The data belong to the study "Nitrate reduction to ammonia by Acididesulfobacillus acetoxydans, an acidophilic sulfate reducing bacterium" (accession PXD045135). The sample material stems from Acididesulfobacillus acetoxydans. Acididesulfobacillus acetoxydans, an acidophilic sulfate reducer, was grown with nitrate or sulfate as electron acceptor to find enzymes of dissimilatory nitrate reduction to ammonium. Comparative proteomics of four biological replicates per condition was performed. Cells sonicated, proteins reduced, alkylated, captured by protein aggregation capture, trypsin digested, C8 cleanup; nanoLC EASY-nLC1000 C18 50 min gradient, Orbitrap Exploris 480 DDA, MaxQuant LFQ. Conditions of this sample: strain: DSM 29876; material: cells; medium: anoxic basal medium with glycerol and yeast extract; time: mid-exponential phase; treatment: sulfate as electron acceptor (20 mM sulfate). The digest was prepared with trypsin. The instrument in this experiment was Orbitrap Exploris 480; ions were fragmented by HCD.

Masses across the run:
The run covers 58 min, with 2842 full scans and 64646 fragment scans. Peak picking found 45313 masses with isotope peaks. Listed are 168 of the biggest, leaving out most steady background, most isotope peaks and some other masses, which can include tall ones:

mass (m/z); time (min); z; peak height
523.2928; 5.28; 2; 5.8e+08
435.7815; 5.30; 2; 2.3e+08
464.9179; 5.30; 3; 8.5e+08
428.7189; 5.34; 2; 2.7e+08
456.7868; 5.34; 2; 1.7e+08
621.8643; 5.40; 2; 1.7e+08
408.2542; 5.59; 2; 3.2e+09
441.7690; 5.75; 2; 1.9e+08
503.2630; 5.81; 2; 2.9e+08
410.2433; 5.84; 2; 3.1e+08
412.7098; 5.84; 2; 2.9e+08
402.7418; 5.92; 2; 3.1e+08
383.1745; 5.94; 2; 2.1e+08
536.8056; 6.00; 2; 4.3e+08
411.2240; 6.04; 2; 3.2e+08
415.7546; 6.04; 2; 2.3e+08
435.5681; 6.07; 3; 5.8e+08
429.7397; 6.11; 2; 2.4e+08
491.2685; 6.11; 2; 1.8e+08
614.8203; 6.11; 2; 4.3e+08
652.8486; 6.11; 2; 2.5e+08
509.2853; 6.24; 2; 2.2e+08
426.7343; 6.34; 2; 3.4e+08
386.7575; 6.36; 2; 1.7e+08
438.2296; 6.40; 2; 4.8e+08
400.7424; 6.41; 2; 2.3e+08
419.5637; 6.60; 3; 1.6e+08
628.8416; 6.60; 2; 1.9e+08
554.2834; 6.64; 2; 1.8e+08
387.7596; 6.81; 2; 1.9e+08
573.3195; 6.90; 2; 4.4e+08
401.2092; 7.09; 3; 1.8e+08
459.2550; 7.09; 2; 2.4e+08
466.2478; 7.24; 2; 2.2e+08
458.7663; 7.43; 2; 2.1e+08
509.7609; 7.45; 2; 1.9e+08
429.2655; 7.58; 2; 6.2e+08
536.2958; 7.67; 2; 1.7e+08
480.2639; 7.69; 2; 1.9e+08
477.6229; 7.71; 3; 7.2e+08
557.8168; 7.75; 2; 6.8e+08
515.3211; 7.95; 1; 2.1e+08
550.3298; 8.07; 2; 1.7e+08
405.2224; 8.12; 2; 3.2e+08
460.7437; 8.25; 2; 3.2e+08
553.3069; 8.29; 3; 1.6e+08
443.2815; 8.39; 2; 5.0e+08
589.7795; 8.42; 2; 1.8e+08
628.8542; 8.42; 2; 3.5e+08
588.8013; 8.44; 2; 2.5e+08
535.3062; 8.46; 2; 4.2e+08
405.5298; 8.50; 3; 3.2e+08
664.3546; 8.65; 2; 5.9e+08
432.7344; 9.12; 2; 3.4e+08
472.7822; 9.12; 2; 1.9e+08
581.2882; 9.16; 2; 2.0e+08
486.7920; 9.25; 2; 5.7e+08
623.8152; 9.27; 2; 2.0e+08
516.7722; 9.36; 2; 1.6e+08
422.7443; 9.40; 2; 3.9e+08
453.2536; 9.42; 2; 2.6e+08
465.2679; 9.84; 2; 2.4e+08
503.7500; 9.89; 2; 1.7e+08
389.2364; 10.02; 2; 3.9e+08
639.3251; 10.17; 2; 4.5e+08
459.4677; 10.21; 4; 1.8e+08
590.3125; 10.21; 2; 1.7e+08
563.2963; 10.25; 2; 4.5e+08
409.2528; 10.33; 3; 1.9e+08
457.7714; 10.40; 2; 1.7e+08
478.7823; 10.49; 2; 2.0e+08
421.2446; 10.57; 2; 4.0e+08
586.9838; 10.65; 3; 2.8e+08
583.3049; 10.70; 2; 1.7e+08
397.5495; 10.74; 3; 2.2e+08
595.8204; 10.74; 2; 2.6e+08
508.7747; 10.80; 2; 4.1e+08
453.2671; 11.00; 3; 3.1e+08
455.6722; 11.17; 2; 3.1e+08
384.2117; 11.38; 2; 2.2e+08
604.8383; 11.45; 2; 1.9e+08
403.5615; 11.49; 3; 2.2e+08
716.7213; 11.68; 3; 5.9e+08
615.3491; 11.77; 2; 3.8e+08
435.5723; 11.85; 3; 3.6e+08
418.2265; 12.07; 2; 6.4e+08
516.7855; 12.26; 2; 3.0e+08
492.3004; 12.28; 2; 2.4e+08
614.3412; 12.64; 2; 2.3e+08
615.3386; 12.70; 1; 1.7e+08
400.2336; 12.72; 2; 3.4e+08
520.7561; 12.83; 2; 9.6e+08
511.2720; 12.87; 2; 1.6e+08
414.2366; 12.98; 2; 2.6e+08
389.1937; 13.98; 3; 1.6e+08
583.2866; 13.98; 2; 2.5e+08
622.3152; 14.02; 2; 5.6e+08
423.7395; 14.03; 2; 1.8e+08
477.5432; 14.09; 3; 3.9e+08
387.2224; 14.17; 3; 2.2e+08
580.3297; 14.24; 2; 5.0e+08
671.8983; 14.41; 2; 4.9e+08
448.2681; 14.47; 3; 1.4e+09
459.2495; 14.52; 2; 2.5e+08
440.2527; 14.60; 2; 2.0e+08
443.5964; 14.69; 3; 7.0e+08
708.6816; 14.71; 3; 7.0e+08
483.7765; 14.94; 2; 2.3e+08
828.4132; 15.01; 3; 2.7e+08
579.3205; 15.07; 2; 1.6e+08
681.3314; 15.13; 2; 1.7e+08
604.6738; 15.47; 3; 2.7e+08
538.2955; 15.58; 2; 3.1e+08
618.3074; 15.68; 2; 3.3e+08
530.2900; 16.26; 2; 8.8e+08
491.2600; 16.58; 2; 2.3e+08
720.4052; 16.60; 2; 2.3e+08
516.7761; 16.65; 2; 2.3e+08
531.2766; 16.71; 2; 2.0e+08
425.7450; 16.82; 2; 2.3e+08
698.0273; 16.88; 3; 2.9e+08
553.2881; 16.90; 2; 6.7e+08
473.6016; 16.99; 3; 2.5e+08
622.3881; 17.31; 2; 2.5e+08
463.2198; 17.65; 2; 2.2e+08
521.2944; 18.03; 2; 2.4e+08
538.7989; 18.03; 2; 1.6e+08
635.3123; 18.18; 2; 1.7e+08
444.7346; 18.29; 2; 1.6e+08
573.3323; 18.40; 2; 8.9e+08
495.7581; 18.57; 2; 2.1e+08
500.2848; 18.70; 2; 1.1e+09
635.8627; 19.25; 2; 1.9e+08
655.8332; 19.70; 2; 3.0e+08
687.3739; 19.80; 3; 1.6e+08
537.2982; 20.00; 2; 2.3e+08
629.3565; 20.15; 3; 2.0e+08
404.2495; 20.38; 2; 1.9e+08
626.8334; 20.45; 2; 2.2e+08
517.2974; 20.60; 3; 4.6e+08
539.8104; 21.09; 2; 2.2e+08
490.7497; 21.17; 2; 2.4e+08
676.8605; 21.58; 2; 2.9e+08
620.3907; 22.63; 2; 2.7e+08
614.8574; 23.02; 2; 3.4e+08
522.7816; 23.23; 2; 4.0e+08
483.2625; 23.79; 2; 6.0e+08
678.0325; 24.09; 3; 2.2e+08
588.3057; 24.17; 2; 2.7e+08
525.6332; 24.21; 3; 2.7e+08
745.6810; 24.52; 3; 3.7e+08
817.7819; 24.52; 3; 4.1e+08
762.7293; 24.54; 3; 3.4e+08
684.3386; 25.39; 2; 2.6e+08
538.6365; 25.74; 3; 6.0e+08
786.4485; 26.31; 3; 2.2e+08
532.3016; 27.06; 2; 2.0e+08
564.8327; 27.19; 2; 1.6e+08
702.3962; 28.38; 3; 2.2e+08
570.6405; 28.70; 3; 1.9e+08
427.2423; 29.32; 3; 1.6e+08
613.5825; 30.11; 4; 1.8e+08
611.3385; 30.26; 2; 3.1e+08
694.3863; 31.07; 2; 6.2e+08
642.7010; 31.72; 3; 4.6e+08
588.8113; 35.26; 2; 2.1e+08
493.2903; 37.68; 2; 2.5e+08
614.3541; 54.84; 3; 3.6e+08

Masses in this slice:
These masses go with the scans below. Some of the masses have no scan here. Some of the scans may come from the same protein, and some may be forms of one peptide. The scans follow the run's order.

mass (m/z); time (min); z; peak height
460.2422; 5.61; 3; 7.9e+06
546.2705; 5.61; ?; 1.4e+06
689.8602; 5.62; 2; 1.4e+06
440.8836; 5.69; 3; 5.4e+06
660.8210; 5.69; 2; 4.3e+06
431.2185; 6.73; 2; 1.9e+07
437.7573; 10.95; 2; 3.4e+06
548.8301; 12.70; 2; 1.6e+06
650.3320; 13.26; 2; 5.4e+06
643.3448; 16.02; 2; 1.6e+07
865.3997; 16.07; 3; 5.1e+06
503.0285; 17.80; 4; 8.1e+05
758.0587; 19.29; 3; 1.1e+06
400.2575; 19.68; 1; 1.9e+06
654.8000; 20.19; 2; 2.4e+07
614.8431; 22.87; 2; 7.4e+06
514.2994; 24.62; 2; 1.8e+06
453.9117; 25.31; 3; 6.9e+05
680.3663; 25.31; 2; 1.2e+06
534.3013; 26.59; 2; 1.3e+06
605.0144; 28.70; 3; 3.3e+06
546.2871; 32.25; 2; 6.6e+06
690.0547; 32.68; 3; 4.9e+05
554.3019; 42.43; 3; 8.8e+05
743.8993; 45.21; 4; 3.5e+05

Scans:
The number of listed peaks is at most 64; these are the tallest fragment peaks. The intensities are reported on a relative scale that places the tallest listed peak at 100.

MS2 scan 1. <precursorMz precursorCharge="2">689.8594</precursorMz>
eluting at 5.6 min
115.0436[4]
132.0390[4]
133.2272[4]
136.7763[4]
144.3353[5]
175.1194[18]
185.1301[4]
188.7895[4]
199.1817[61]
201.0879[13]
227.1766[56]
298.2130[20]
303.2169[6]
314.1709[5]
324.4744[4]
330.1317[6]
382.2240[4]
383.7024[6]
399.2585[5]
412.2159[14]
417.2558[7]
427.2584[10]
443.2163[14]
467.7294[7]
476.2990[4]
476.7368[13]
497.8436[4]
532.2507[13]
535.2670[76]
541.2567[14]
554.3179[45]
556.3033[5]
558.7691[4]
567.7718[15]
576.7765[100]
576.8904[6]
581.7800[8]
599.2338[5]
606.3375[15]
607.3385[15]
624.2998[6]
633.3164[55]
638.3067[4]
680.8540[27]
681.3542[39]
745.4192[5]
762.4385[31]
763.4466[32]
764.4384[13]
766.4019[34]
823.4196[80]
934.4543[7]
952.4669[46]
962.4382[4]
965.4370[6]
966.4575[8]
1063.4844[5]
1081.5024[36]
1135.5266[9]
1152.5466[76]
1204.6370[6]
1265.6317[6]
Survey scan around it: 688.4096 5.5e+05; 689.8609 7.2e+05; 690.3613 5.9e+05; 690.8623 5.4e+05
Top candidate: ILAEEGPDHNKR
Confidence in the match: 0.99
Close rivals: none
From: Ribonuclease 3 (rnc, A0A8S0VY80)
Peaks accounted for: 175.1194 (y_1), 185.1301 (int LA), 199.1817 (a_2), 201.0879 (int AE), 227.1766 (b_2), 298.2130 (b_3), 303.2169 (y_2), 314.1709 (int LAE), 330.1317 (int AEE), 383.7024 (y_6^2), 412.2159 (y_7^2), 417.2558 (y_3), 427.2584 (b_4), 443.2163 (int LAEE), 467.7294 (y_8-18^2), 476.7368 (y_8^2), 532.2507 (y_9-18^2), 541.2567 (y_9^2), 554.3179 (y_4), 556.3033 (b_5), 567.7718 (y_10-18^2), 576.7765 (y_10^2), 633.3164 (y_11^2), 680.8540 (parent-18^2), 681.3542 (parent-17^2), 766.4019 (y_6), 823.4196 (y_7), 934.4543 (y_8-18), 952.4669 (y_8), 1063.4844 (y_9-18), 1081.5024 (y_9), 1135.5266 (y_10-17), 1152.5466 (y_10), 1265.6317 (y_11)

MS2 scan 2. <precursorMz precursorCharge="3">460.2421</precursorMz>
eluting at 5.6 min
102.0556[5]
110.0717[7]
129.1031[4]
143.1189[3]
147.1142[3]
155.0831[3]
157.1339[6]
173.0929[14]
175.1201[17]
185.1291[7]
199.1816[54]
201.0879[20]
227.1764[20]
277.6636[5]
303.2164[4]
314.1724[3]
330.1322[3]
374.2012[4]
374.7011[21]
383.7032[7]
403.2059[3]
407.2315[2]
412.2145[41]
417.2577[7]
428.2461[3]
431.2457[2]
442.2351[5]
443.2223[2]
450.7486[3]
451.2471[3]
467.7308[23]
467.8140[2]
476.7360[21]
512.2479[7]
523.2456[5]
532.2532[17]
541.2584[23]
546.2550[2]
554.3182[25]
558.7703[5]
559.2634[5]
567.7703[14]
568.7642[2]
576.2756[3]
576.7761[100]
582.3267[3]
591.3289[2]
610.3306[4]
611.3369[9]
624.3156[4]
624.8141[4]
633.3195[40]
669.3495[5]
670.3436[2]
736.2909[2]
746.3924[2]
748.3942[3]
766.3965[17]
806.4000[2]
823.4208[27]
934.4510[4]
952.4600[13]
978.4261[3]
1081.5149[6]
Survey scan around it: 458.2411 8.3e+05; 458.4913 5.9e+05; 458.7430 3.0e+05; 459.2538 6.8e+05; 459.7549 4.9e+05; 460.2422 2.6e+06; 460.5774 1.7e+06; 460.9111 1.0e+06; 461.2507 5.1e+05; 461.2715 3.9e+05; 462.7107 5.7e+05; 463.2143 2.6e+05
The same neutral mass as scan 1, at another charge and at about the same time. Recurring here: that scan's y_7, y_7^2, y_8, y_8^2, y_9, y_9^2, y_10^2 and y_11^2.
Top candidate: ILAEEGPDHNKR
Confidence in the match: 0.99
Close rivals: none
From: Ribonuclease 3 (rnc, A0A8S0VY80)
Peaks accounted for: 102.0556 (Imm-E), 110.0717 (Imm-H), 155.0831 (int GP), 157.1339 (int LA-28), 173.0929 (int AE-28), 175.1201 (y_1), 185.1291 (int LA), 199.1816 (a_2), 201.0879 (int AE), 227.1764 (b_2), 277.6636 (y_4^2), 303.2164 (y_2), 314.1724 (int LAE), 330.1322 (int AEE), 374.7011 (y_6-18^2), 383.7032 (y_6^2), 403.2059 (y_7-18^2), 412.2145 (y_7^2), 417.2577 (y_3), 467.7308 (y_8-18^2), 476.7360 (y_8^2), 532.2532 (y_9-18^2), 541.2584 (y_9^2), 554.3182 (y_4), 567.7703 (y_10-18^2), 576.7761 (y_10^2), 624.3156 (y_11-18^2), 624.8141 (y_11-18^2 iso1), 633.3195 (y_11^2), 669.3495 (y_5), 748.3942 (y_6-18), 766.3965 (y_6), 806.4000 (y_7-17), 823.4208 (y_7), 934.4510 (y_8-18), 952.4600 (y_8), 1081.5149 (y_9)

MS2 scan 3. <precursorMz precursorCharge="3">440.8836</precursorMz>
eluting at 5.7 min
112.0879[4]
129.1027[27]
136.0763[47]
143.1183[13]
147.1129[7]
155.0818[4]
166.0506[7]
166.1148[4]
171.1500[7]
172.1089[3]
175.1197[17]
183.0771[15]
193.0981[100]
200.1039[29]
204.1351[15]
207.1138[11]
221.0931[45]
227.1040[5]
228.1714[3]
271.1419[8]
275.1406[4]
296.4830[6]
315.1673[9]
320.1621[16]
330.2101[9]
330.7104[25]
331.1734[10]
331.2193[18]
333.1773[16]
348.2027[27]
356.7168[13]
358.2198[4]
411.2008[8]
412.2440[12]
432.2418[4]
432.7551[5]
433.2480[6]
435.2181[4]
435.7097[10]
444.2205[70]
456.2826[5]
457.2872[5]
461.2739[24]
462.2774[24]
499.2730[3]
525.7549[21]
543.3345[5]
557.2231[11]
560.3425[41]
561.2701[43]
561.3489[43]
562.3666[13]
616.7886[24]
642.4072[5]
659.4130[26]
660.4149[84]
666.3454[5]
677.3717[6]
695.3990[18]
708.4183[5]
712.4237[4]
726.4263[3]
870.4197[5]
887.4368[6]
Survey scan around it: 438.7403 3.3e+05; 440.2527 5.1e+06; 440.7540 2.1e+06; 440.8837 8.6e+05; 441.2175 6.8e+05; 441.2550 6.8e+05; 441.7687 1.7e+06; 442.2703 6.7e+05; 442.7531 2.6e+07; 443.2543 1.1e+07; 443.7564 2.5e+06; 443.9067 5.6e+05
Top candidate: AQAYPEGSADRR
Confidence in the match: 0.99
Close rivals: none
From: GDP-mannose 4,6-dehydratase (gmd, A0A8S0WKS7)
Peaks accounted for: 112.0879 (Imm-R-17), 136.0763 (Imm-Y), 166.1148 (y_2^2), 172.1089 (a_2), 175.1197 (y_1), 183.0771 (b_2-17), 200.1039 (b_2), 271.1419 (b_3), 331.1734 (y_6^2), 331.2193 (y_2), 435.2181 (y_8-18^2), 435.7097 (y_8-17^2), 444.2205 (y_8^2), 499.2730 (y_4-18), 525.7549 (y_9^2), 557.2231 (int PEGSAD), 561.2701 (y_10^2), 616.7886 (y_11-17^2), 870.4197 (y_8-17), 887.4368 (y_8)
Another precursor seems to contribute: GYVVKEGK/2 at m/z 440.25, with 147.1129 (y_1), 204.1351 (y_2), 221.0931 (b_2), 320.1621 (b_3), 333.1773 (y_3), 461.2739 (y_4), 560.3425 (y_5), 659.4130 (y_6)

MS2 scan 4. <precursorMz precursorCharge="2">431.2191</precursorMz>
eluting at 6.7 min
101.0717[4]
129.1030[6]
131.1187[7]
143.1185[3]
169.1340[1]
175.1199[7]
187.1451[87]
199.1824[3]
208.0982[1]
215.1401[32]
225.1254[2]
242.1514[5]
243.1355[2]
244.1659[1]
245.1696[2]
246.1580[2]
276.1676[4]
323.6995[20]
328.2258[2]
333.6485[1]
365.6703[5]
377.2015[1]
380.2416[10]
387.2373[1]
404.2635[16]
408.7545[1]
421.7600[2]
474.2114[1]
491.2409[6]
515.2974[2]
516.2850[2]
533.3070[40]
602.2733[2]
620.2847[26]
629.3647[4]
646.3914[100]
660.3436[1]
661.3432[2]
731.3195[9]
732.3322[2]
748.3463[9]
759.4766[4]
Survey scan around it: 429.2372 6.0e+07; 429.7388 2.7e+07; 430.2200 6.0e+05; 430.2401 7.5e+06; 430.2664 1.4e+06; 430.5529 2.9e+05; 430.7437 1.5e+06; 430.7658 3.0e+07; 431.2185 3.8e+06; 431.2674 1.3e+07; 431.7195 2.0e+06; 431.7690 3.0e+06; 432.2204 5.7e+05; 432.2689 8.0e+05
Top candidate: LQENMAR
Confidence in the match: 0.99
Close rivals: none
From: Nucleoid-associated protein DEACI_0491 (DEACI_0491, A0A8S0XUY3)
Peaks accounted for: 101.0717 (Imm-Q), 175.1199 (y_1), 225.1254 (b_2-17), 242.1514 (b_2), 246.1580 (y_2), 365.6703 (y_6-18^2), 377.2015 (y_3), 474.2114 (y_4-17), 491.2409 (y_4), 602.2733 (y_5-18), 620.2847 (y_5), 731.3195 (y_6-17), 748.3463 (y_6)
Another precursor seems to contribute: TLLEKTR/2 at m/z 430.77, with 215.1401 (b_2), 276.1676 (y_2), 328.2258 (b_3), 404.2635 (y_3), 533.3070 (y_4), 646.3914 (y_5), 759.4766 (y_6)

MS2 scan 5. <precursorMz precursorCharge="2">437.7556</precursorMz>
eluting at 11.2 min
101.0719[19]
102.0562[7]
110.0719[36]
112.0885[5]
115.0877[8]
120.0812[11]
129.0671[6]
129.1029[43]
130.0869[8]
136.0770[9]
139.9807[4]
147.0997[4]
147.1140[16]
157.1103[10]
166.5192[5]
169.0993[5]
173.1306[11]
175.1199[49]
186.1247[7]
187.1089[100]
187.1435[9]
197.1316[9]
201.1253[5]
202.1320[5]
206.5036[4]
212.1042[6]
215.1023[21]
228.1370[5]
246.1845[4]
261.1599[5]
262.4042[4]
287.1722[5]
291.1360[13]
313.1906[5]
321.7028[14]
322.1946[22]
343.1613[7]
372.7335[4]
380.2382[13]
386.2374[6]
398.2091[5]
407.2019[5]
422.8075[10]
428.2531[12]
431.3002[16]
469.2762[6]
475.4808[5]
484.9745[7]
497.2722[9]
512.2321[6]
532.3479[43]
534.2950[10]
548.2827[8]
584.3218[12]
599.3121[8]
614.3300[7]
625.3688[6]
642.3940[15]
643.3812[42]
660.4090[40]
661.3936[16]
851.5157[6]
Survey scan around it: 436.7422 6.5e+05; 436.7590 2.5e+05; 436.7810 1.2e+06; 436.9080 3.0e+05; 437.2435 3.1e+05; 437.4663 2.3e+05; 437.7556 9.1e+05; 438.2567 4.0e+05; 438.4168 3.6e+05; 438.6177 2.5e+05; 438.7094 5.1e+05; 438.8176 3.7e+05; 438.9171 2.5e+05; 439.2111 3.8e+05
Top candidate: not identified

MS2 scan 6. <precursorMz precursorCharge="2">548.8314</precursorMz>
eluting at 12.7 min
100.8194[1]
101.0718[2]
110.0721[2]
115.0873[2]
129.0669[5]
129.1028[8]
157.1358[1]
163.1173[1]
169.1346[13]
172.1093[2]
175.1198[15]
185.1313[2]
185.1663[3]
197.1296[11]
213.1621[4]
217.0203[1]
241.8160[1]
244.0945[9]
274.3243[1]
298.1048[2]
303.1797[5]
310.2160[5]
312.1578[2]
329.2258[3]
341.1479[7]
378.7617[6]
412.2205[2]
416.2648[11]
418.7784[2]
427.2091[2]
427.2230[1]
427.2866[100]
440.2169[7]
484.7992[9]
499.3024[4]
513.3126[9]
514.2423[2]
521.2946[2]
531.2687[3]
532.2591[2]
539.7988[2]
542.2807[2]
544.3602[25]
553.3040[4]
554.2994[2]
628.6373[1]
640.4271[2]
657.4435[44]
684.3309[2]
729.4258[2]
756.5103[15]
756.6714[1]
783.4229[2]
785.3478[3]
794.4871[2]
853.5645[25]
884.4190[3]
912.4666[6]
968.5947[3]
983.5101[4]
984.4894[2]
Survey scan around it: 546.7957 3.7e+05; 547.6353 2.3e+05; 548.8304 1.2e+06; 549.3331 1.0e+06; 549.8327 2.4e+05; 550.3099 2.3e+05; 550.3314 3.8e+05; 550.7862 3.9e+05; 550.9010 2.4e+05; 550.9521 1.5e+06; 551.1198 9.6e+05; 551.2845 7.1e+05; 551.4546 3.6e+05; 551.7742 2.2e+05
Top candidate: AGDPVLKIQR
Confidence in the match: 0.99
Close rivals: none
From: Glucose-specific phosphotransferase enzyme IIA component (DEACI_2007, A0A8S0WZY5)
Peaks accounted for: 101.0718 (a_2), 129.0669 (b_2), 169.1346 (int PV-28), 175.1198 (y_1), 185.1663 (int VL-28), 197.1296 (int PV), 213.1621 (int VL), 244.0945 (b_3), 303.1797 (y_2), 310.2160 (int PVL), 312.1578 (int DPV), 329.2258 (y_5^2), 341.1479 (b_4), 378.7617 (y_6^2), 412.2205 (a_5), 416.2648 (y_3), 418.7784 (y_7-17^2), 427.2866 (y_7^2), 440.2169 (b_5), 484.7992 (y_8^2), 513.3126 (y_9^2), 544.3602 (y_4), 553.3040 (b_6), 657.4435 (y_5), 756.5103 (y_6), 794.4871 (b_8), 853.5645 (y_7), 968.5947 (y_8)

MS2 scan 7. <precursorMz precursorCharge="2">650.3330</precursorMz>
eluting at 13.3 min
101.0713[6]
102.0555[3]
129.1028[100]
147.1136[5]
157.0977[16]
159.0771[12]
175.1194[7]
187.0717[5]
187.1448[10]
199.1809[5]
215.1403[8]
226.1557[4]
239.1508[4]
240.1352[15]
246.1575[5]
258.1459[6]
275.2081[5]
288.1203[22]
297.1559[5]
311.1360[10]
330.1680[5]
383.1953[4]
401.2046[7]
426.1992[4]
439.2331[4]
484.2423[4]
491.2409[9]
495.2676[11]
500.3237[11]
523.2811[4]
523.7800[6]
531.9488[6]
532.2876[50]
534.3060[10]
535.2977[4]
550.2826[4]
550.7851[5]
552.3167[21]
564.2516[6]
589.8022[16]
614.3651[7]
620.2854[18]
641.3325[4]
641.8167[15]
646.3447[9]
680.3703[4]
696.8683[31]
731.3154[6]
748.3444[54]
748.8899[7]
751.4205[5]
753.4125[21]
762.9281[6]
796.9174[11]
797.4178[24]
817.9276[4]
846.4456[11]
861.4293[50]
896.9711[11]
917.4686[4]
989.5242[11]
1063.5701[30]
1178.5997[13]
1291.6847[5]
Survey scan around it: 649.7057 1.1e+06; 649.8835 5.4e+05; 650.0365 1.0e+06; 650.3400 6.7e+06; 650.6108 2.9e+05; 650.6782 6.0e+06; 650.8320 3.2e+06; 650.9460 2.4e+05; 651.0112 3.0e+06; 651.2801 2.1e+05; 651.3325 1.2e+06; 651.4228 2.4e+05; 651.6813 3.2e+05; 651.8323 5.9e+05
Relative to scan 4, this peptide measures about 438.23 Da heavier. Shared peaks include that scan's y_1, y_2, y_4, y_5 and y_6. Moved by the same mass: that scan's b_2 to 680.3703 (b_6 here).
Top candidate: (-17.03)-QAQKLQENMAR
Confidence in the match: 0.99
Close rivals: none
From: Nucleoid-associated protein DEACI_0491 (DEACI_0491, A0A8S0XUY3)
Peaks accounted for: 101.0713 (Imm-Q), 102.0555 (Imm-E), 175.1194 (y_1), 246.1575 (y_2), 311.1360 (b_3), 439.2331 (b_4), 491.2409 (y_4), 495.2676 (y_8^2), 534.3060 (b_5-18), 550.7851 (y_9-17^2), 552.3167 (b_5), 620.2854 (y_5), 641.8167 (parent-17^2), 680.3703 (b_6), 731.3154 (y_6-17), 748.3444 (y_6), 861.4293 (y_7), 989.5242 (y_8)
Another precursor seems to contribute: GVTGEITIDPNTHNPQKK/3 at m/z 650.34, with 147.1136 (y_1), 157.0977 (b_2), 258.1459 (b_3), 275.2081 (y_2), 500.3237 (y_4), 614.3651 (y_5), 751.4205 (y_6), 1063.5701 (y_9), 1178.5997 (y_10), 1291.6847 (y_11)

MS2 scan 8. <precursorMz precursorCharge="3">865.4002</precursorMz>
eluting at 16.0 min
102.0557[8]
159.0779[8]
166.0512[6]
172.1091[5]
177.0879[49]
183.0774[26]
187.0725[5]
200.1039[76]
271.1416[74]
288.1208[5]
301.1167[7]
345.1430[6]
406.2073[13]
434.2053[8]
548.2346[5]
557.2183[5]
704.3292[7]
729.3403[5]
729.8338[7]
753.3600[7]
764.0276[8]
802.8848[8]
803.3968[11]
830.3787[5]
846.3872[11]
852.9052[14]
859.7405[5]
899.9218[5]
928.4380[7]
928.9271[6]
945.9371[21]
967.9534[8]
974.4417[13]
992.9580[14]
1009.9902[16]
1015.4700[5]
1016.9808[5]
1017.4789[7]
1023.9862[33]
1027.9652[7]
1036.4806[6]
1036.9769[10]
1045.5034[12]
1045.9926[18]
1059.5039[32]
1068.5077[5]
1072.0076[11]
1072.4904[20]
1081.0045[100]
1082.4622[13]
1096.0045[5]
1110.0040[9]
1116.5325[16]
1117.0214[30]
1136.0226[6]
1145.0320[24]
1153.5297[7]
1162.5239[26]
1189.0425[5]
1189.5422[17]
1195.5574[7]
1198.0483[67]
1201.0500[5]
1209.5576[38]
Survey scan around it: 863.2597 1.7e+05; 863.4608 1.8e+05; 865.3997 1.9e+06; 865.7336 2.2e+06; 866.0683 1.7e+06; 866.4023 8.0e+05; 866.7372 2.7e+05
Relative to scan 3, the neutral mass is about 1273.55 Da heavier. The peaks in common include that scan's b_2 and b_3. Moved by the same mass, divided by the ion's charge: scan 3's y_2^2 to 802.8848 (y_16^2 here), y_6^2 to 967.9534 (y_20^2 here), y_8^2 to 1081.0045 (y_22^2 here), y_9^2 to 1162.5239 (y_23^2 here), y_10^2 to 1198.0483 (y_24^2 here).
Top candidate: AQAYPEGSADRRLSSDADGVANGESA
Confidence in the match: 0.99
Close rivals: none
From: GDP-mannose 4,6-dehydratase (gmd, A0A8S0WKS7)
Peaks accounted for: 102.0557 (Imm-E), 159.0779 (y_2-18), 172.1091 (a_2), 177.0879 (y_2), 183.0774 (b_2-17), 187.0725 (int EG), 200.1039 (b_2), 271.1416 (b_3), 288.1208 (y_3-18), 301.1167 (int NGE), 345.1430 (y_4-18), 434.2053 (b_4), 548.2346 (y_6), 704.3292 (y_8), 802.8848 (y_16^2), 852.9052 (b_16^2), 945.9371 (b_18^2), 967.9534 (y_20^2), 974.4417 (b_19^2), 1015.4700 (b_20-17^2), 1023.9862 (b_20^2), 1059.5039 (b_21^2), 1072.4904 (y_22-17^2), 1081.0045 (y_22^2), 1116.5325 (b_22^2), 1136.0226 (b_23-18^2), 1145.0320 (b_23^2), 1153.5297 (y_23-18^2), 1162.5239 (y_23^2), 1189.0425 (y_24-18^2), 1189.5422 (y_24-17^2), 1198.0483 (y_24^2), 1201.0500 (b_24-17^2), 1209.5576 (b_24^2)

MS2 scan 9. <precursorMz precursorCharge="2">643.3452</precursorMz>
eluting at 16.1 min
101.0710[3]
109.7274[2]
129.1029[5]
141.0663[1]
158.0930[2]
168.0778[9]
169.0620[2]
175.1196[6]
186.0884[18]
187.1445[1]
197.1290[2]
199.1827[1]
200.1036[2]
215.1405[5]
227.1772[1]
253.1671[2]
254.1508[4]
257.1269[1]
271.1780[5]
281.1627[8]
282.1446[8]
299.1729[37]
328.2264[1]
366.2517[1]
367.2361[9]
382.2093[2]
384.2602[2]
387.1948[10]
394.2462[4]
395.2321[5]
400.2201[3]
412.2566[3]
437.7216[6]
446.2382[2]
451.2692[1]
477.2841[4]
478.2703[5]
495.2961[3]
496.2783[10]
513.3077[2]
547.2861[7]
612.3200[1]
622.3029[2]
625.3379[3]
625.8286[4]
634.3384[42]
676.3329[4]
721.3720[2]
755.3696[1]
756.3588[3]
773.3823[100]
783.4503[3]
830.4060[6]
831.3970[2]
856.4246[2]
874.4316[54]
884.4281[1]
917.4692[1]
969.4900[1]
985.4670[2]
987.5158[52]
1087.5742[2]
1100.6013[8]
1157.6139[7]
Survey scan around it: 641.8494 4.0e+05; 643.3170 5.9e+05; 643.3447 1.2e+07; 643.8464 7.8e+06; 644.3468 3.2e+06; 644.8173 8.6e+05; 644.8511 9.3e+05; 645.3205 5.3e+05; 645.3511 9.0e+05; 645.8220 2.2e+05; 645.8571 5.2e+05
Top candidate: QGIITPETAAER
Confidence in the match: 0.99
Close rivals: none
From: Twitching mobility protein (DEACI_1537, A0A8S0WP09)
Peaks accounted for: 101.0710 (a_1), 158.0930 (a_2), 168.0778 (b_2-18), 169.0620 (b_2-17), 175.1196 (y_1), 186.0884 (b_2), 187.1445 (int IT-28), 197.1290 (int IT-18), 199.1827 (int II-28), 215.1405 (int IT), 227.1772 (int II), 271.1780 (a_3), 281.1627 (b_3-18), 282.1446 (b_3-17), 299.1729 (b_3), 328.2264 (int IIT), 384.2602 (a_4), 387.1948 (y_7^2), 394.2462 (b_4-18), 395.2321 (b_4-17), 412.2566 (b_4), 437.7216 (y_8^2), 446.2382 (y_4), 495.2961 (b_5-18), 496.2783 (b_5-17), 513.3077 (b_5), 547.2861 (y_5), 634.3384 (parent-18^2), 676.3329 (y_6), 755.3696 (y_7-18), 756.3588 (y_7-17), 773.3823 (y_7), 856.4246 (y_8-18), 874.4316 (y_8), 987.5158 (y_9), 1100.6013 (y_10), 1157.6139 (y_11)

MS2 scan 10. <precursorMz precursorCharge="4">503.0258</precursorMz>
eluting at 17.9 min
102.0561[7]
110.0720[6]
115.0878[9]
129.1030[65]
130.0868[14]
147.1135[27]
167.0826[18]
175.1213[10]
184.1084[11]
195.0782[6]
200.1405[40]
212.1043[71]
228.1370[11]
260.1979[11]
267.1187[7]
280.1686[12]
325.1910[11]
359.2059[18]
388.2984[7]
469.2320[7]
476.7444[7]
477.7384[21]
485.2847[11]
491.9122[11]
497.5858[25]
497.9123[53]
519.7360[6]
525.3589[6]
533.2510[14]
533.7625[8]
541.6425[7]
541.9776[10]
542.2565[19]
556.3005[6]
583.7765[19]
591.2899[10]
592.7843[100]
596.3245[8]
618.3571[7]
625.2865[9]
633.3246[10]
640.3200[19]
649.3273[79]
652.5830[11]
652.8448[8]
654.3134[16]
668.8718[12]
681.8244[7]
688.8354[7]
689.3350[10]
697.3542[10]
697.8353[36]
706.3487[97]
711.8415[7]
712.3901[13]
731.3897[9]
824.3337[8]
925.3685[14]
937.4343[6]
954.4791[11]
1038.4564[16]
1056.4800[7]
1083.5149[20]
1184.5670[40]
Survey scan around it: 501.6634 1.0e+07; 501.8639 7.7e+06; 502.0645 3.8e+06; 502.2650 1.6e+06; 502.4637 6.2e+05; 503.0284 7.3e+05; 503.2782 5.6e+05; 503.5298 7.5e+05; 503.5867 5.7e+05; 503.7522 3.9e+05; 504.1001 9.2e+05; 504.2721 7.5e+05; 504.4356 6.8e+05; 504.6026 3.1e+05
Top candidate: KETGSGLTQRLELGT(-18.01)PPSR
Confidence in the match: 0.30
Close rivals: SLIENNYVYIAQPPLFK (0.10); KETGSGLTQRLE(-18.01)LGTPPSR (0.05)
From: Ribonuclease 3 (rnc, A0A8S0VY80), if the peptide is right
Peaks accounted for (best match): 102.0561 (Imm-E), 175.1213 (y_1), 359.2059 (y_3), 542.2565 (b_6-18), 596.3245 (y_6), 618.3571 (y_11^2), 668.8718 (y_12^2)

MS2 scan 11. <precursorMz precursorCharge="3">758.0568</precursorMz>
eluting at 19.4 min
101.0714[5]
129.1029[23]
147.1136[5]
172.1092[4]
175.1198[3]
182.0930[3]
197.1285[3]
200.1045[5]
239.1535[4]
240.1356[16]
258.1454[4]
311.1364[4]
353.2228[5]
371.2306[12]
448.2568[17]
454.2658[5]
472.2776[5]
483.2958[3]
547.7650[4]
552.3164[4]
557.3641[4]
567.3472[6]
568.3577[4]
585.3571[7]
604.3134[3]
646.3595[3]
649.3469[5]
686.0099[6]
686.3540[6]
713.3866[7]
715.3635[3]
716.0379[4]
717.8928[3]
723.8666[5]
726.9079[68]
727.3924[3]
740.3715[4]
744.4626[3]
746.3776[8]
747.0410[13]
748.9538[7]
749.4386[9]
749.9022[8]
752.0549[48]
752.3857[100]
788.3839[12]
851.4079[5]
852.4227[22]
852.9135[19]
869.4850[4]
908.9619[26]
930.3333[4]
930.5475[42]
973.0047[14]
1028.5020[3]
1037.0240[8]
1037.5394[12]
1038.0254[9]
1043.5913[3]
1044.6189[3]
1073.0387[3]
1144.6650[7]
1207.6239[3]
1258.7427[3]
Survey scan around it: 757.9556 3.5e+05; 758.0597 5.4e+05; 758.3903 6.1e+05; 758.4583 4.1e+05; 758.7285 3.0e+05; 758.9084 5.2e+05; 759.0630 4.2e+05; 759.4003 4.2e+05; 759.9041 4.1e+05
Top candidate: QAQKLQENMARAQEELQTR
Confidence in the match: 0.90
Close rivals: none
From: Nucleoid-associated protein DEACI_0491 (DEACI_0491, A0A8S0XUY3)
Peaks accounted for: 101.0714 (a_1), 172.1092 (a_2), 175.1198 (y_1), 182.0930 (b_2-18), 200.1045 (b_2), 311.1364 (b_3-17), 552.3164 (b_5-17), 646.3595 (y_5), 715.3635 (y_12-17^2), 723.8666 (y_12^2), 740.3715 (b_13-18^2), 752.0549 (parent-18^3), 752.3857 (parent-17^3), 788.3839 (y_13^2), 852.4227 (y_14^2), 908.9619 (y_15^2), 973.0047 (y_16^2), 1028.5020 (y_17-17^2), 1037.0240 (y_17^2)
Another precursor seems to contribute: EKITIPASKVPGFK/2 at m/z 757.96, with 147.1136 (y_1), 258.1454 (b_2), 371.2306 (b_3), 448.2568 (y_4), 472.2776 (b_4), 930.5475 (y_9)

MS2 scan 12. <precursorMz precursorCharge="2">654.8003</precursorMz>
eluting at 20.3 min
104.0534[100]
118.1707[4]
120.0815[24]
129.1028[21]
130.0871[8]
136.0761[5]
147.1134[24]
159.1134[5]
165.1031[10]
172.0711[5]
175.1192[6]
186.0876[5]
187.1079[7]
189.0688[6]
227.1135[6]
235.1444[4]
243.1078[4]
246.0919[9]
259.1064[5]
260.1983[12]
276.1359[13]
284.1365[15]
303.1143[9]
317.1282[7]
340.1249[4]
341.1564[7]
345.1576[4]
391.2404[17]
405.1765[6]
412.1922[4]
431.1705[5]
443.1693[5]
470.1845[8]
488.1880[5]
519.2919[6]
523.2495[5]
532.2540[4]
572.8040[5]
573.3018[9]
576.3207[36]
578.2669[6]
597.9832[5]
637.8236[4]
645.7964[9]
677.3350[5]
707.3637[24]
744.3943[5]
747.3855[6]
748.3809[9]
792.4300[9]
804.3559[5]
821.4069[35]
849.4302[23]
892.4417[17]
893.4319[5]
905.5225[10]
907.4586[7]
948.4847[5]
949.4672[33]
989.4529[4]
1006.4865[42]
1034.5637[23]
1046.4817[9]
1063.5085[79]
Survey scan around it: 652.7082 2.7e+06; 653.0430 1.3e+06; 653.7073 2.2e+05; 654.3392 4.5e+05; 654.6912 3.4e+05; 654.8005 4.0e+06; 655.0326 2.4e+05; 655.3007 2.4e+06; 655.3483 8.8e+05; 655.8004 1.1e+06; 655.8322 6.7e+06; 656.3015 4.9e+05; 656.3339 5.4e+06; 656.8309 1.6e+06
Top candidate: GGMGGGANMGQMLK
Confidence in the match: 0.99
Close rivals: none
From: Nucleoid-associated protein DEACI_0491 (DEACI_0491, A0A8S0XUY3)
Peaks accounted for: 104.0534 (Imm-M), 129.1028 (y_1-18), 130.0871 (y_1-17), 147.1134 (y_1), 172.0711 (int GGG), 186.0876 (int AN), 189.0688 (int GM), 243.1078 (int GAN), 246.0919 (b_3), 260.1983 (y_2), 303.1143 (b_4), 317.1282 (int ANM), 391.2404 (y_3), 431.1705 (int NMGQ), 470.1845 (b_7-18), 532.2540 (y_11^2), 576.3207 (y_5), 645.7964 (parent-18^2), 707.3637 (y_6), 821.4069 (y_7), 892.4417 (y_8), 949.4672 (y_9), 989.4529 (y_10-17), 1006.4865 (y_10), 1046.4817 (y_11-17), 1063.5085 (y_11)
Another precursor seems to contribute: FQELMEKISGK/2 at m/z 655.35, with 276.1359 (b_2), 405.1765 (b_3), 792.4300 (y_7), 905.5225 (y_8), 1034.5637 (y_9)

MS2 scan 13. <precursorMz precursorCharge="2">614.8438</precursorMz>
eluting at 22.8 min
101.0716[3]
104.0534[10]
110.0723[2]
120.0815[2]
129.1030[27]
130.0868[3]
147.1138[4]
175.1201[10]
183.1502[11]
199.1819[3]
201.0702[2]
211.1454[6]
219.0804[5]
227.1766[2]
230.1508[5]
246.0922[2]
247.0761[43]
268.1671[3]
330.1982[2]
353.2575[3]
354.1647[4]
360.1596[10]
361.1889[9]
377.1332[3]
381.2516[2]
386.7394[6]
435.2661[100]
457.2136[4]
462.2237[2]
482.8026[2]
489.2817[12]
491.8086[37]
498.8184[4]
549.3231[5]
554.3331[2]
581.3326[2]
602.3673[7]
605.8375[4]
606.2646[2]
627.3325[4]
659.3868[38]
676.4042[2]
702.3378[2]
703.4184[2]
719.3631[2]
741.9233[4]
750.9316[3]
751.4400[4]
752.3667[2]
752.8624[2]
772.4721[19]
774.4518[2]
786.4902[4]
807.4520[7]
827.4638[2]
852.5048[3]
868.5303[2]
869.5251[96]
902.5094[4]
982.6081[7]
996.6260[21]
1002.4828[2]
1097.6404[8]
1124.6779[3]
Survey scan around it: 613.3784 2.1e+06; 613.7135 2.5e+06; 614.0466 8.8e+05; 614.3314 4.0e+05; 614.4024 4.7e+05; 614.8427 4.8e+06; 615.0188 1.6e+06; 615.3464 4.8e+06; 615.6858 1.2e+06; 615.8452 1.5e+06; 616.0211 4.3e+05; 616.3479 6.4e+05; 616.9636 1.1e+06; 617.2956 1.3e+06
Top candidate: MDLPLGIKGER
Confidence in the match: 0.99
Close rivals: none
From: Thioesterase superfamily (DEACI_1716, A0A8S0VWN6)
Peaks accounted for: 104.0534 (Imm-M), 175.1201 (y_1), 183.1502 (int LP-28), 211.1454 (int LP), 219.0804 (a_2), 247.0761 (b_2), 268.1671 (int PLG), 330.1982 (y_6^2), 360.1596 (b_3), 361.1889 (y_3), 381.2516 (int LPLG), 386.7394 (y_7^2), 435.2661 (y_8^2), 457.2136 (b_4), 482.8026 (y_9-18^2), 489.2817 (y_4), 491.8086 (y_9^2), 549.3231 (y_10^2), 602.3673 (y_5), 605.8375 (parent-18^2), 659.3868 (y_6), 772.4721 (y_7), 852.5048 (y_8-17), 869.5251 (y_8), 982.6081 (y_9), 1097.6404 (y_10)

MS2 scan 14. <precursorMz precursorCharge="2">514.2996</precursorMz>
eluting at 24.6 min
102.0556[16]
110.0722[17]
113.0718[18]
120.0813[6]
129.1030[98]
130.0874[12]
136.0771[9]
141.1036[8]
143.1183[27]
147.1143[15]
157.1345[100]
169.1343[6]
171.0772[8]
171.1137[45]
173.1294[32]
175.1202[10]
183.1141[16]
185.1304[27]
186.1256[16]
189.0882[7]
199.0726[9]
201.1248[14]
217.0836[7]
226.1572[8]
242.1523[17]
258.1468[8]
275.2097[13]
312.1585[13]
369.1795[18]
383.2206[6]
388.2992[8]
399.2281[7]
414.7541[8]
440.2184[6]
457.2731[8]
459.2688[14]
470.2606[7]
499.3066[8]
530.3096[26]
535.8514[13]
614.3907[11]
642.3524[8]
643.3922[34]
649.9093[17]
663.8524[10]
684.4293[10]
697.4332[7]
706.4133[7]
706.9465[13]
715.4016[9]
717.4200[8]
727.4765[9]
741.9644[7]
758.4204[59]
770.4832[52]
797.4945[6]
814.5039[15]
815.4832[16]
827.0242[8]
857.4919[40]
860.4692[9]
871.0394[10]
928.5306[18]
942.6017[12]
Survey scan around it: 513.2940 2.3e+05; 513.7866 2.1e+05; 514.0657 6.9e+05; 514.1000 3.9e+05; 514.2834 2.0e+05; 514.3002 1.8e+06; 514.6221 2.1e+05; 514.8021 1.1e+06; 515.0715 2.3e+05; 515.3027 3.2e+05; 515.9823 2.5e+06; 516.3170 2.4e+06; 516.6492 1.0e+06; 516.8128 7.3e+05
Top candidate: VAVDLANLGR
Confidence in the match: 0.99
Close rivals: none
From: Twitching mobility protein (DEACI_1537, A0A8S0WP09)
Peaks accounted for: 143.1183 (a_2), 171.1137 (b_2), 175.1202 (y_1), 399.2281 (int AVDL), 459.2688 (y_4), 530.3096 (y_5), 643.3922 (y_6), 758.4204 (y_7), 857.4919 (y_8), 928.5306 (y_9)
Another precursor seems to contribute: AIESIGAILDKKSPELLKK/4 at m/z 514.06, with 147.1143 (y_1), 185.1304 (b_2), 275.2097 (y_2), 642.3524 (b_7), 727.4765 (y_6), 814.5039 (y_7), 942.6017 (y_8)

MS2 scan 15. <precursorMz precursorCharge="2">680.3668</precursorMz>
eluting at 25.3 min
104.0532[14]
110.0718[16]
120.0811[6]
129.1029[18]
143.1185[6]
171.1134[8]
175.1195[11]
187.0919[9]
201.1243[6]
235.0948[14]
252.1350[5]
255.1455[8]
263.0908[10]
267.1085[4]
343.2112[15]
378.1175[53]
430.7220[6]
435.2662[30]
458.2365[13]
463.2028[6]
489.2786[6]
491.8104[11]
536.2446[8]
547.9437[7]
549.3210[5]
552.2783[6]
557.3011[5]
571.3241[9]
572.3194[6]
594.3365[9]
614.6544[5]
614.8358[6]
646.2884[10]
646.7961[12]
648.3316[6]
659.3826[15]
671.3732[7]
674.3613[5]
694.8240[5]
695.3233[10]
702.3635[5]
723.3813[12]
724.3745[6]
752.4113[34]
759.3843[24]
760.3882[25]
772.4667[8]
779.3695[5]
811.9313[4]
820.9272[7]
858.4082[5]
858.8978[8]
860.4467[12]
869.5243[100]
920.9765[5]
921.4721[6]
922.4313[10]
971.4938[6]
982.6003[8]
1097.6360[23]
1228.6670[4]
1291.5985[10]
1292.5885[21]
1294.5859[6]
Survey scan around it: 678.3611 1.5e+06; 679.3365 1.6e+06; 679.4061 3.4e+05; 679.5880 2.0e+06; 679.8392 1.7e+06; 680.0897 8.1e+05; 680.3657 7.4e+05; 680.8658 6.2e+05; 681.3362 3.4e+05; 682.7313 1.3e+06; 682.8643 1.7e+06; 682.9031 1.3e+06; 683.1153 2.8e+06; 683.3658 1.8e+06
Relative to scan 13, the neutral mass is about 131.05 Da heavier. The peaks in common include that scan's y_6, y_7, y_8, y_8^2, y_9, y_9^2, y_10 and y_10^2. Shifted by that mass: scan 13's b_2 to 378.1175 (b_3 here).
Top candidate: MMDLPLGIKGER
Confidence in the match: 0.99
Close rivals: none
From: Thioesterase superfamily (DEACI_1716, A0A8S0VWN6)
Peaks accounted for: 104.0532 (Imm-M), 143.1185 (int LG-28), 171.1134 (int LG), 175.1195 (y_1), 235.0948 (a_2), 263.0908 (b_2), 378.1175 (b_3), 435.2662 (y_8^2), 489.2786 (y_4), 491.8104 (y_9^2), 549.3210 (y_10^2), 614.8358 (y_11^2), 659.3826 (y_6), 772.4667 (y_7), 869.5243 (y_8), 982.6003 (y_9), 1097.6360 (y_10), 1228.6670 (y_11)
Another precursor seems to contribute: TRIHDTEHWDPPATGAGIGMIDAPR/4 at m/z 679.33, with 343.2112 (y_3), 458.2365 (y_4), 571.3241 (y_5), 702.3635 (y_6), 724.3745 (b_6), 759.3843 (y_7)

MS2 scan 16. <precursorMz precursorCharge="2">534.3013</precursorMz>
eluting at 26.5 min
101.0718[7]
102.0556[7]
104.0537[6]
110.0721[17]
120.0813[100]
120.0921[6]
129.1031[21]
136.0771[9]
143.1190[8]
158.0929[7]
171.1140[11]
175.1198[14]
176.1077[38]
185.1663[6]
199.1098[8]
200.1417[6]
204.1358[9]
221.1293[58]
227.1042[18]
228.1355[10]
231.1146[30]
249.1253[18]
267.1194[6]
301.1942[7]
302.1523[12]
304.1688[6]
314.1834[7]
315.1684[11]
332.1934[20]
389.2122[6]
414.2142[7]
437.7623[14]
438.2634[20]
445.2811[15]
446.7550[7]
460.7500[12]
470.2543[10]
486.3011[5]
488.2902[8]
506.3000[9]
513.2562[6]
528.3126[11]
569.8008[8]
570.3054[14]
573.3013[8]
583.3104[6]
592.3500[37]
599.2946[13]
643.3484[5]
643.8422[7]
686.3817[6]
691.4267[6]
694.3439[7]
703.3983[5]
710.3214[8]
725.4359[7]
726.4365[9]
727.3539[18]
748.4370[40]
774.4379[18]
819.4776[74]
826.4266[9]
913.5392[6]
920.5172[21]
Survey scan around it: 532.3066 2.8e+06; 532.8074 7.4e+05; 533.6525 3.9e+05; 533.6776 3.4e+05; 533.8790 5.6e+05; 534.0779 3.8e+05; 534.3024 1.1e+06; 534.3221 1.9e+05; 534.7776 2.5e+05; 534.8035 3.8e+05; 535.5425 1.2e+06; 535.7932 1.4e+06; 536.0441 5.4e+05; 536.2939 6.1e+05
Top candidate: FTAGVFLQGK
Confidence in the match: 0.99
Close rivals: none
From: Ribonuclease 3 (rnc, A0A8S0VY80)
Peaks accounted for: 101.0718 (Imm-Q), 120.0813 (Imm-F), 129.1031 (y_1-18), 204.1358 (y_2), 221.1293 (a_2), 228.1355 (int AGV), 231.1146 (b_2-18), 249.1253 (b_2), 302.1523 (b_3-18), 304.1688 (int GVF), 314.1834 (y_3-18), 315.1684 (y_3-17), 332.1934 (y_3), 445.2811 (y_4), 488.2902 (int VFLQ), 592.3500 (y_5), 691.4267 (y_6), 748.4370 (y_7), 819.4776 (y_8), 920.5172 (y_9)
Another precursor seems to contribute: IGAGHLHPHFAFVDPELVQESHAR/5 at m/z 533.68, with 171.1140 (b_2), 175.1198 (y_1), 470.2543 (y_4), 599.2946 (y_5), 686.3817 (b_7), 727.3539 (y_6), 826.4266 (y_7)

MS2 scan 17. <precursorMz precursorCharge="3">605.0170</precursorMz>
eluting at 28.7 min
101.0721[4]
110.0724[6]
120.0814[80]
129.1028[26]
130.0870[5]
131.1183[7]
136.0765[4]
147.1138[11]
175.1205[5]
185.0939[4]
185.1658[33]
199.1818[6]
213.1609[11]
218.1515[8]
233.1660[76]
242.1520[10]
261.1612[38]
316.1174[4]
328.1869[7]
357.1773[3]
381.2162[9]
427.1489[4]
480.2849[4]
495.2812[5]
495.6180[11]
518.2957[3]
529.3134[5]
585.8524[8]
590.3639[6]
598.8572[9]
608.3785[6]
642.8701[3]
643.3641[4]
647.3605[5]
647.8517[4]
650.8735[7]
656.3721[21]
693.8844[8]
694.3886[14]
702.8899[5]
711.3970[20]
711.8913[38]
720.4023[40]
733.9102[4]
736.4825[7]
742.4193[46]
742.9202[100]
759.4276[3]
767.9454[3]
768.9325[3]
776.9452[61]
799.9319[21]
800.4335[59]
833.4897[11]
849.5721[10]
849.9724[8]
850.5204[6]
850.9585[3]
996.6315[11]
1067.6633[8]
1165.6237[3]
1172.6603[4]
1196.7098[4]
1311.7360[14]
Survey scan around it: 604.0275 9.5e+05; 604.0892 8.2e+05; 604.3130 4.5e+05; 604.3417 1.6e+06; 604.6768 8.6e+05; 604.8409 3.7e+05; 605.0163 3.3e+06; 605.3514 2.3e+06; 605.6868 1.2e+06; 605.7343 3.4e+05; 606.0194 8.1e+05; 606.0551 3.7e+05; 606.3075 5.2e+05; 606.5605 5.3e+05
Top candidate: FLIQDEAFLKKVYAK
Confidence in the match: 0.99
Close rivals: none
From: Thioesterase superfamily (DEACI_1716, A0A8S0VWN6)
Peaks accounted for: 101.0721 (Imm-Q), 120.0814 (Imm-F), 129.1028 (y_1-18), 130.0870 (y_1-17), 136.0765 (Imm-Y), 147.1138 (y_1), 218.1515 (y_2), 233.1660 (a_2), 242.1520 (int IQ), 261.1612 (b_2), 316.1174 (int DEA), 357.1773 (int IQD), 381.2162 (y_3), 480.2849 (y_4), 518.2957 (y_13^3), 598.8572 (y_10^2), 608.3785 (y_5), 656.3721 (y_11^2), 711.3970 (y_12-18^2), 711.8913 (y_12-17^2), 720.4023 (y_12^2), 736.4825 (y_6), 767.9454 (y_13-18^2), 776.9452 (y_13^2), 833.4897 (y_14^2), 996.6315 (y_8), 1067.6633 (y_9), 1196.7098 (y_10), 1311.7360 (y_11)

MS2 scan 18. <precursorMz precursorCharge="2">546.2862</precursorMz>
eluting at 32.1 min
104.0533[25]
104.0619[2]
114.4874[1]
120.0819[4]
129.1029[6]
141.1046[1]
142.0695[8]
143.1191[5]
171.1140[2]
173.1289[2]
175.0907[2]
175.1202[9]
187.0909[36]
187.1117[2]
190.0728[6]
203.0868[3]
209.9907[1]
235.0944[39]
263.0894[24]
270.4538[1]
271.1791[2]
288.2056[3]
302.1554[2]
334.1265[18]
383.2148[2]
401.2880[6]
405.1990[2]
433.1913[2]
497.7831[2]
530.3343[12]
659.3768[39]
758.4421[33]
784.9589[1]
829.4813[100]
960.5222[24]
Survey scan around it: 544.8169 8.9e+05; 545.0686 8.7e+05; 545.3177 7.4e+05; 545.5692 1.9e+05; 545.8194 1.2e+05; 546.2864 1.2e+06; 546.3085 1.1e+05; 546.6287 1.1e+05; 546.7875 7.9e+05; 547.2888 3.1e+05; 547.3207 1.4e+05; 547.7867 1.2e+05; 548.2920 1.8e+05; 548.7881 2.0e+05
Top candidate: MMAVEELLR
Confidence in the match: 0.99
Close rivals: none
From: Twitching mobility protein (DEACI_1537, A0A8S0WP09)
Peaks accounted for: 104.0533 (Imm-M), 143.1191 (int AV-28), 171.1140 (int AV), 175.0907 (int MA-28), 175.1202 (y_1), 203.0868 (int MA), 235.0944 (a_2), 263.0894 (b_2), 271.1791 (y_2-17), 288.2056 (y_2), 302.1554 (int MAV), 334.1265 (b_3), 401.2880 (y_3), 405.1990 (a_4), 433.1913 (b_4), 530.3343 (y_4), 659.3768 (y_5), 758.4421 (y_6), 829.4813 (y_7), 960.5222 (y_8)

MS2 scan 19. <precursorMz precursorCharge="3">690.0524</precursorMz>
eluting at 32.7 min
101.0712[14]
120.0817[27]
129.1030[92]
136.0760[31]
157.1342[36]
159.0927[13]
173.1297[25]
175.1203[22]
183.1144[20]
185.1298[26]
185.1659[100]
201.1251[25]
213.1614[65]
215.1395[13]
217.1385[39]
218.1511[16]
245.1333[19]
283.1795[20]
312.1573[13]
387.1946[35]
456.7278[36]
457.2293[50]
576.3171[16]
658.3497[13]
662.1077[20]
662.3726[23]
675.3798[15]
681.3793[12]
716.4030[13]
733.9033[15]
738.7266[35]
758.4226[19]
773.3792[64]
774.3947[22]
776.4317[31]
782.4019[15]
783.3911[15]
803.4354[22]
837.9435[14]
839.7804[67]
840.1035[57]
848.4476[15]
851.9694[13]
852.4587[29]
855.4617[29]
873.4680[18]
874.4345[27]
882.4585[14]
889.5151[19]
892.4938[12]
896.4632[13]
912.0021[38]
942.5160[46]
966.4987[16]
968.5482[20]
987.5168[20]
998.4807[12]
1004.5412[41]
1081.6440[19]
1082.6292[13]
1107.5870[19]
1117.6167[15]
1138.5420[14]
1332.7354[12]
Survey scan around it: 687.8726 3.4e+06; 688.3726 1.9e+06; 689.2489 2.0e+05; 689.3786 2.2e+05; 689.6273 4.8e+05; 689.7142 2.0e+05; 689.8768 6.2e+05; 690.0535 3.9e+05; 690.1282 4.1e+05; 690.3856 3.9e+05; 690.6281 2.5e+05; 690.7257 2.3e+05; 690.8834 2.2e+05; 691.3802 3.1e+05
Compared with scan 9, this peptide measures about 782.46 Da heavier. Recurring here: that scan's y_1, y_7, y_7^2, y_8 and y_9. Shifted by that mass: scan 9's b_2 to 968.5482 (b_9 here), b_3 to 1081.6440 (b_10 here).
Top candidate: AITDLLRQGIITPETAAER
Confidence in the match: 0.90
Close rivals: none
From: Twitching mobility protein (DEACI_1537, A0A8S0WP09)
Peaks accounted for: 101.0712 (Imm-Q), 157.1342 (a_2), 175.1203 (y_1), 185.1298 (b_2), 387.1946 (y_7^2), 773.3792 (y_7), 874.4345 (y_8), 942.5160 (y_17^2), 968.5482 (b_9), 987.5168 (y_9), 1081.6440 (b_10)
Another precursor seems to contribute: VIVTEPGKWAQDVSQIDLTVSRDAK/4 at m/z 689.63, with 213.1614 (b_2), 218.1511 (y_2), 576.3171 (y_5), 675.3798 (y_6), 776.4317 (y_7), 889.5151 (y_8), 1004.5412 (y_9)

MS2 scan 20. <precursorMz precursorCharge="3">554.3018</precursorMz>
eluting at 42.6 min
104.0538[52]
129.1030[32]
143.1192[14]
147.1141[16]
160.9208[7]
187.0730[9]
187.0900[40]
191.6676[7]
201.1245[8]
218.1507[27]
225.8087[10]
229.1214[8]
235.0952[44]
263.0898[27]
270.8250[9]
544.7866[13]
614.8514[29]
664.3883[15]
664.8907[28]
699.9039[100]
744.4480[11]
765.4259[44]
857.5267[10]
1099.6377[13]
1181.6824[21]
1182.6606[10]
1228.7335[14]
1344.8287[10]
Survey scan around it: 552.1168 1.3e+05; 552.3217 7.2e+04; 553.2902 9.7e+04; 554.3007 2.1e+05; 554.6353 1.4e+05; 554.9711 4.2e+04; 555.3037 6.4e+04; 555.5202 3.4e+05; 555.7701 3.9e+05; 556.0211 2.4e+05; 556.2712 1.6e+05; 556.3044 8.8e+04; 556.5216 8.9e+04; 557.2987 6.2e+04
Compared with scan 18, the neutral mass is about 569.33 Da heavier. Shared peaks include that scan's b_2. Shifted by that mass: that scan's y_1 to 744.4480 (y_7 here), y_2 to 857.5267 (y_8 here), y_4 to 1099.6377 (y_10 here).
Top candidate: MMAVEELLRLAGEAK
Confidence in the match: 0.99
Close rivals: none
From: Twitching mobility protein (DEACI_1537, A0A8S0WP09)
Peaks accounted for: 104.0538 (Imm-M), 129.1030 (y_1-18), 147.1141 (y_1), 187.0730 (int GE), 201.1245 (y_2-17), 218.1507 (y_2), 229.1214 (y_5-18^2), 235.0952 (a_2), 263.0898 (b_2), 614.8514 (y_11^2), 664.3883 (y_12^2), 699.9039 (y_13^2), 744.4480 (y_7), 765.4259 (y_14^2), 857.5267 (y_8), 1099.6377 (y_10)

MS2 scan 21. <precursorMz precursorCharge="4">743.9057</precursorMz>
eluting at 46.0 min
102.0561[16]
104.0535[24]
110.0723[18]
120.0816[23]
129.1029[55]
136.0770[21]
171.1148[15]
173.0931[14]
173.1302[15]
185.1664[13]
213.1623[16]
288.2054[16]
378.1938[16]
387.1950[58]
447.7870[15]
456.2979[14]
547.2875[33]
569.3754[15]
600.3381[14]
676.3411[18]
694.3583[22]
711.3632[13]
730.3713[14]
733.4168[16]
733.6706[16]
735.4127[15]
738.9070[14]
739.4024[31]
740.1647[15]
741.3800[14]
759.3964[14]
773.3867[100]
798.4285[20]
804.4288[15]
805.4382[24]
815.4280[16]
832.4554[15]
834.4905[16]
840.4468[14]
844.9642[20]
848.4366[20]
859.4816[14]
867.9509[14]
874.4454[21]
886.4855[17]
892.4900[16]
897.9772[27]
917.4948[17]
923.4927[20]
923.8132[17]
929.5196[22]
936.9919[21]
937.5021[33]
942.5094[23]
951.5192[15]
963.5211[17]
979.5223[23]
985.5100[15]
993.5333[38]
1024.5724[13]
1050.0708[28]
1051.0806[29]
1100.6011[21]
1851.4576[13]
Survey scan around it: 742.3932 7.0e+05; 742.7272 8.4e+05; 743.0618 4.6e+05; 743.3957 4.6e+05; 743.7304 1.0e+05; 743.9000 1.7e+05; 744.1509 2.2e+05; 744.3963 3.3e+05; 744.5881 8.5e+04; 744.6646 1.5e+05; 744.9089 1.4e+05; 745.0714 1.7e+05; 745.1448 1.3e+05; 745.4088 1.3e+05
Compared with scan 19, the neutral mass is about 904.46 Da heavier. The peaks in common include that scan's y_7, y_7^2, y_8 and y_17^2.
Top candidate: LGMQTMDKAITDLLRQGIITPETAAER
Confidence in the match: 0.90
Close rivals: none
From: Twitching mobility protein (DEACI_1537, A0A8S0WP09)
Peaks accounted for: 102.0561 (Imm-E), 104.0535 (Imm-M), 171.1148 (b_2), 378.1938 (y_7-18^2), 387.1950 (y_7^2), 547.2875 (y_5), 676.3411 (y_6), 739.4024 (parent-18^4), 773.3867 (y_7), 834.4905 (y_15^2), 874.4454 (y_8), 936.9919 (b_17^2), 942.5094 (y_17^2), 993.5333 (b_18^2), 1050.0708 (b_19^2), 1100.6011 (y_10)

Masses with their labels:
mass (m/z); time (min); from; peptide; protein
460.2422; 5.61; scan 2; ILAEEGPDHNKR; rnc
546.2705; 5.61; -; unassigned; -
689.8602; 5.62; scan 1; ILAEEGPDHNKR; rnc
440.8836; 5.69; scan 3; AQAYPEGSADRR; gmd
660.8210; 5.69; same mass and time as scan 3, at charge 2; AQAYPEGSADRR; gmd
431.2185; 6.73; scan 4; LQENMAR; Nucleoid-associated protein DEACI_0491 (A0A8S0XUY3)
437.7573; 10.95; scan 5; unassigned; -
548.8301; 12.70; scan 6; AGDPVLKIQR; Glucose-specific phosphotransferase enzyme IIA component (A0A8S0WZY5)
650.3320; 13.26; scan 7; (-17.03)-QAQKLQENMAR; Nucleoid-associated protein DEACI_0491 (A0A8S0XUY3)
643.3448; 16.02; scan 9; QGIITPETAAER; Twitching mobility protein (A0A8S0WP09)
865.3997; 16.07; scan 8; AQAYPEGSADRRLSSDADGVANGESA; gmd
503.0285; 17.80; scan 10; KETGSGLTQRLELGT(-18.01)PPSR (only a guess); rnc, if the peptide is right
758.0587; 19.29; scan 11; QAQKLQENMARAQEELQTR; Nucleoid-associated protein DEACI_0491 (A0A8S0XUY3)
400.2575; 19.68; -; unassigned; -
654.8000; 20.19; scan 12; GGMGGGANMGQMLK; Nucleoid-associated protein DEACI_0491 (A0A8S0XUY3)
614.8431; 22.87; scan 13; MDLPLGIKGER; Thioesterase superfamily (A0A8S0VWN6)
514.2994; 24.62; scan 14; VAVDLANLGR; Twitching mobility protein (A0A8S0WP09)
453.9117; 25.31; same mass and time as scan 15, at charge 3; MMDLPLGIKGER; Thioesterase superfamily (A0A8S0VWN6)
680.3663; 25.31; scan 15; MMDLPLGIKGER; Thioesterase superfamily (A0A8S0VWN6)
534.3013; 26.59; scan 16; FTAGVFLQGK; rnc
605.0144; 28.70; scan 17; FLIQDEAFLKKVYAK; Thioesterase superfamily (A0A8S0VWN6)
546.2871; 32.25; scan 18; MMAVEELLR; Twitching mobility protein (A0A8S0WP09)
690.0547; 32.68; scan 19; AITDLLRQGIITPETAAER; Twitching mobility protein (A0A8S0WP09)
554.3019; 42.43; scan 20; MMAVEELLRLAGEAK; Twitching mobility protein (A0A8S0WP09)
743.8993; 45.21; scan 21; LGMQTMDKAITDLLRQGIITPETAAER; Twitching mobility protein (A0A8S0WP09)

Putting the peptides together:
- Scans 1, 2 and 16: 2 peptides of Ribonuclease 3 (rnc, A0A8S0VY80). These scans cover residues 201-222 of its 253 residues. Scan 10 may belong here too.
- Scans 3 and 8: 2 peptides of GDP-mannose 4,6-dehydratase (gmd, A0A8S0WKS7). These scans cover residues 367-392 of its 392 residues.
- Scans 4, 7, 11 and 12: 4 peptides of Nucleoid-associated protein DEACI_0491 (DEACI_0491, A0A8S0XUY3). These scans cover residues 5-37 of its 112 residues.
- Scans 9, 14, 18, 19, 20 and 21: 6 peptides of Twitching mobility protein (DEACI_1537, A0A8S0WP09). These scans cover residues 1-15, 115-124 and 313-339 of its 352 residues.
- Scans 13, 15 and 17: 3 peptides of Thioesterase superfamily (DEACI_1716, A0A8S0VWN6). These scans cover residues 1-12 and 111-125 of its 132 residues.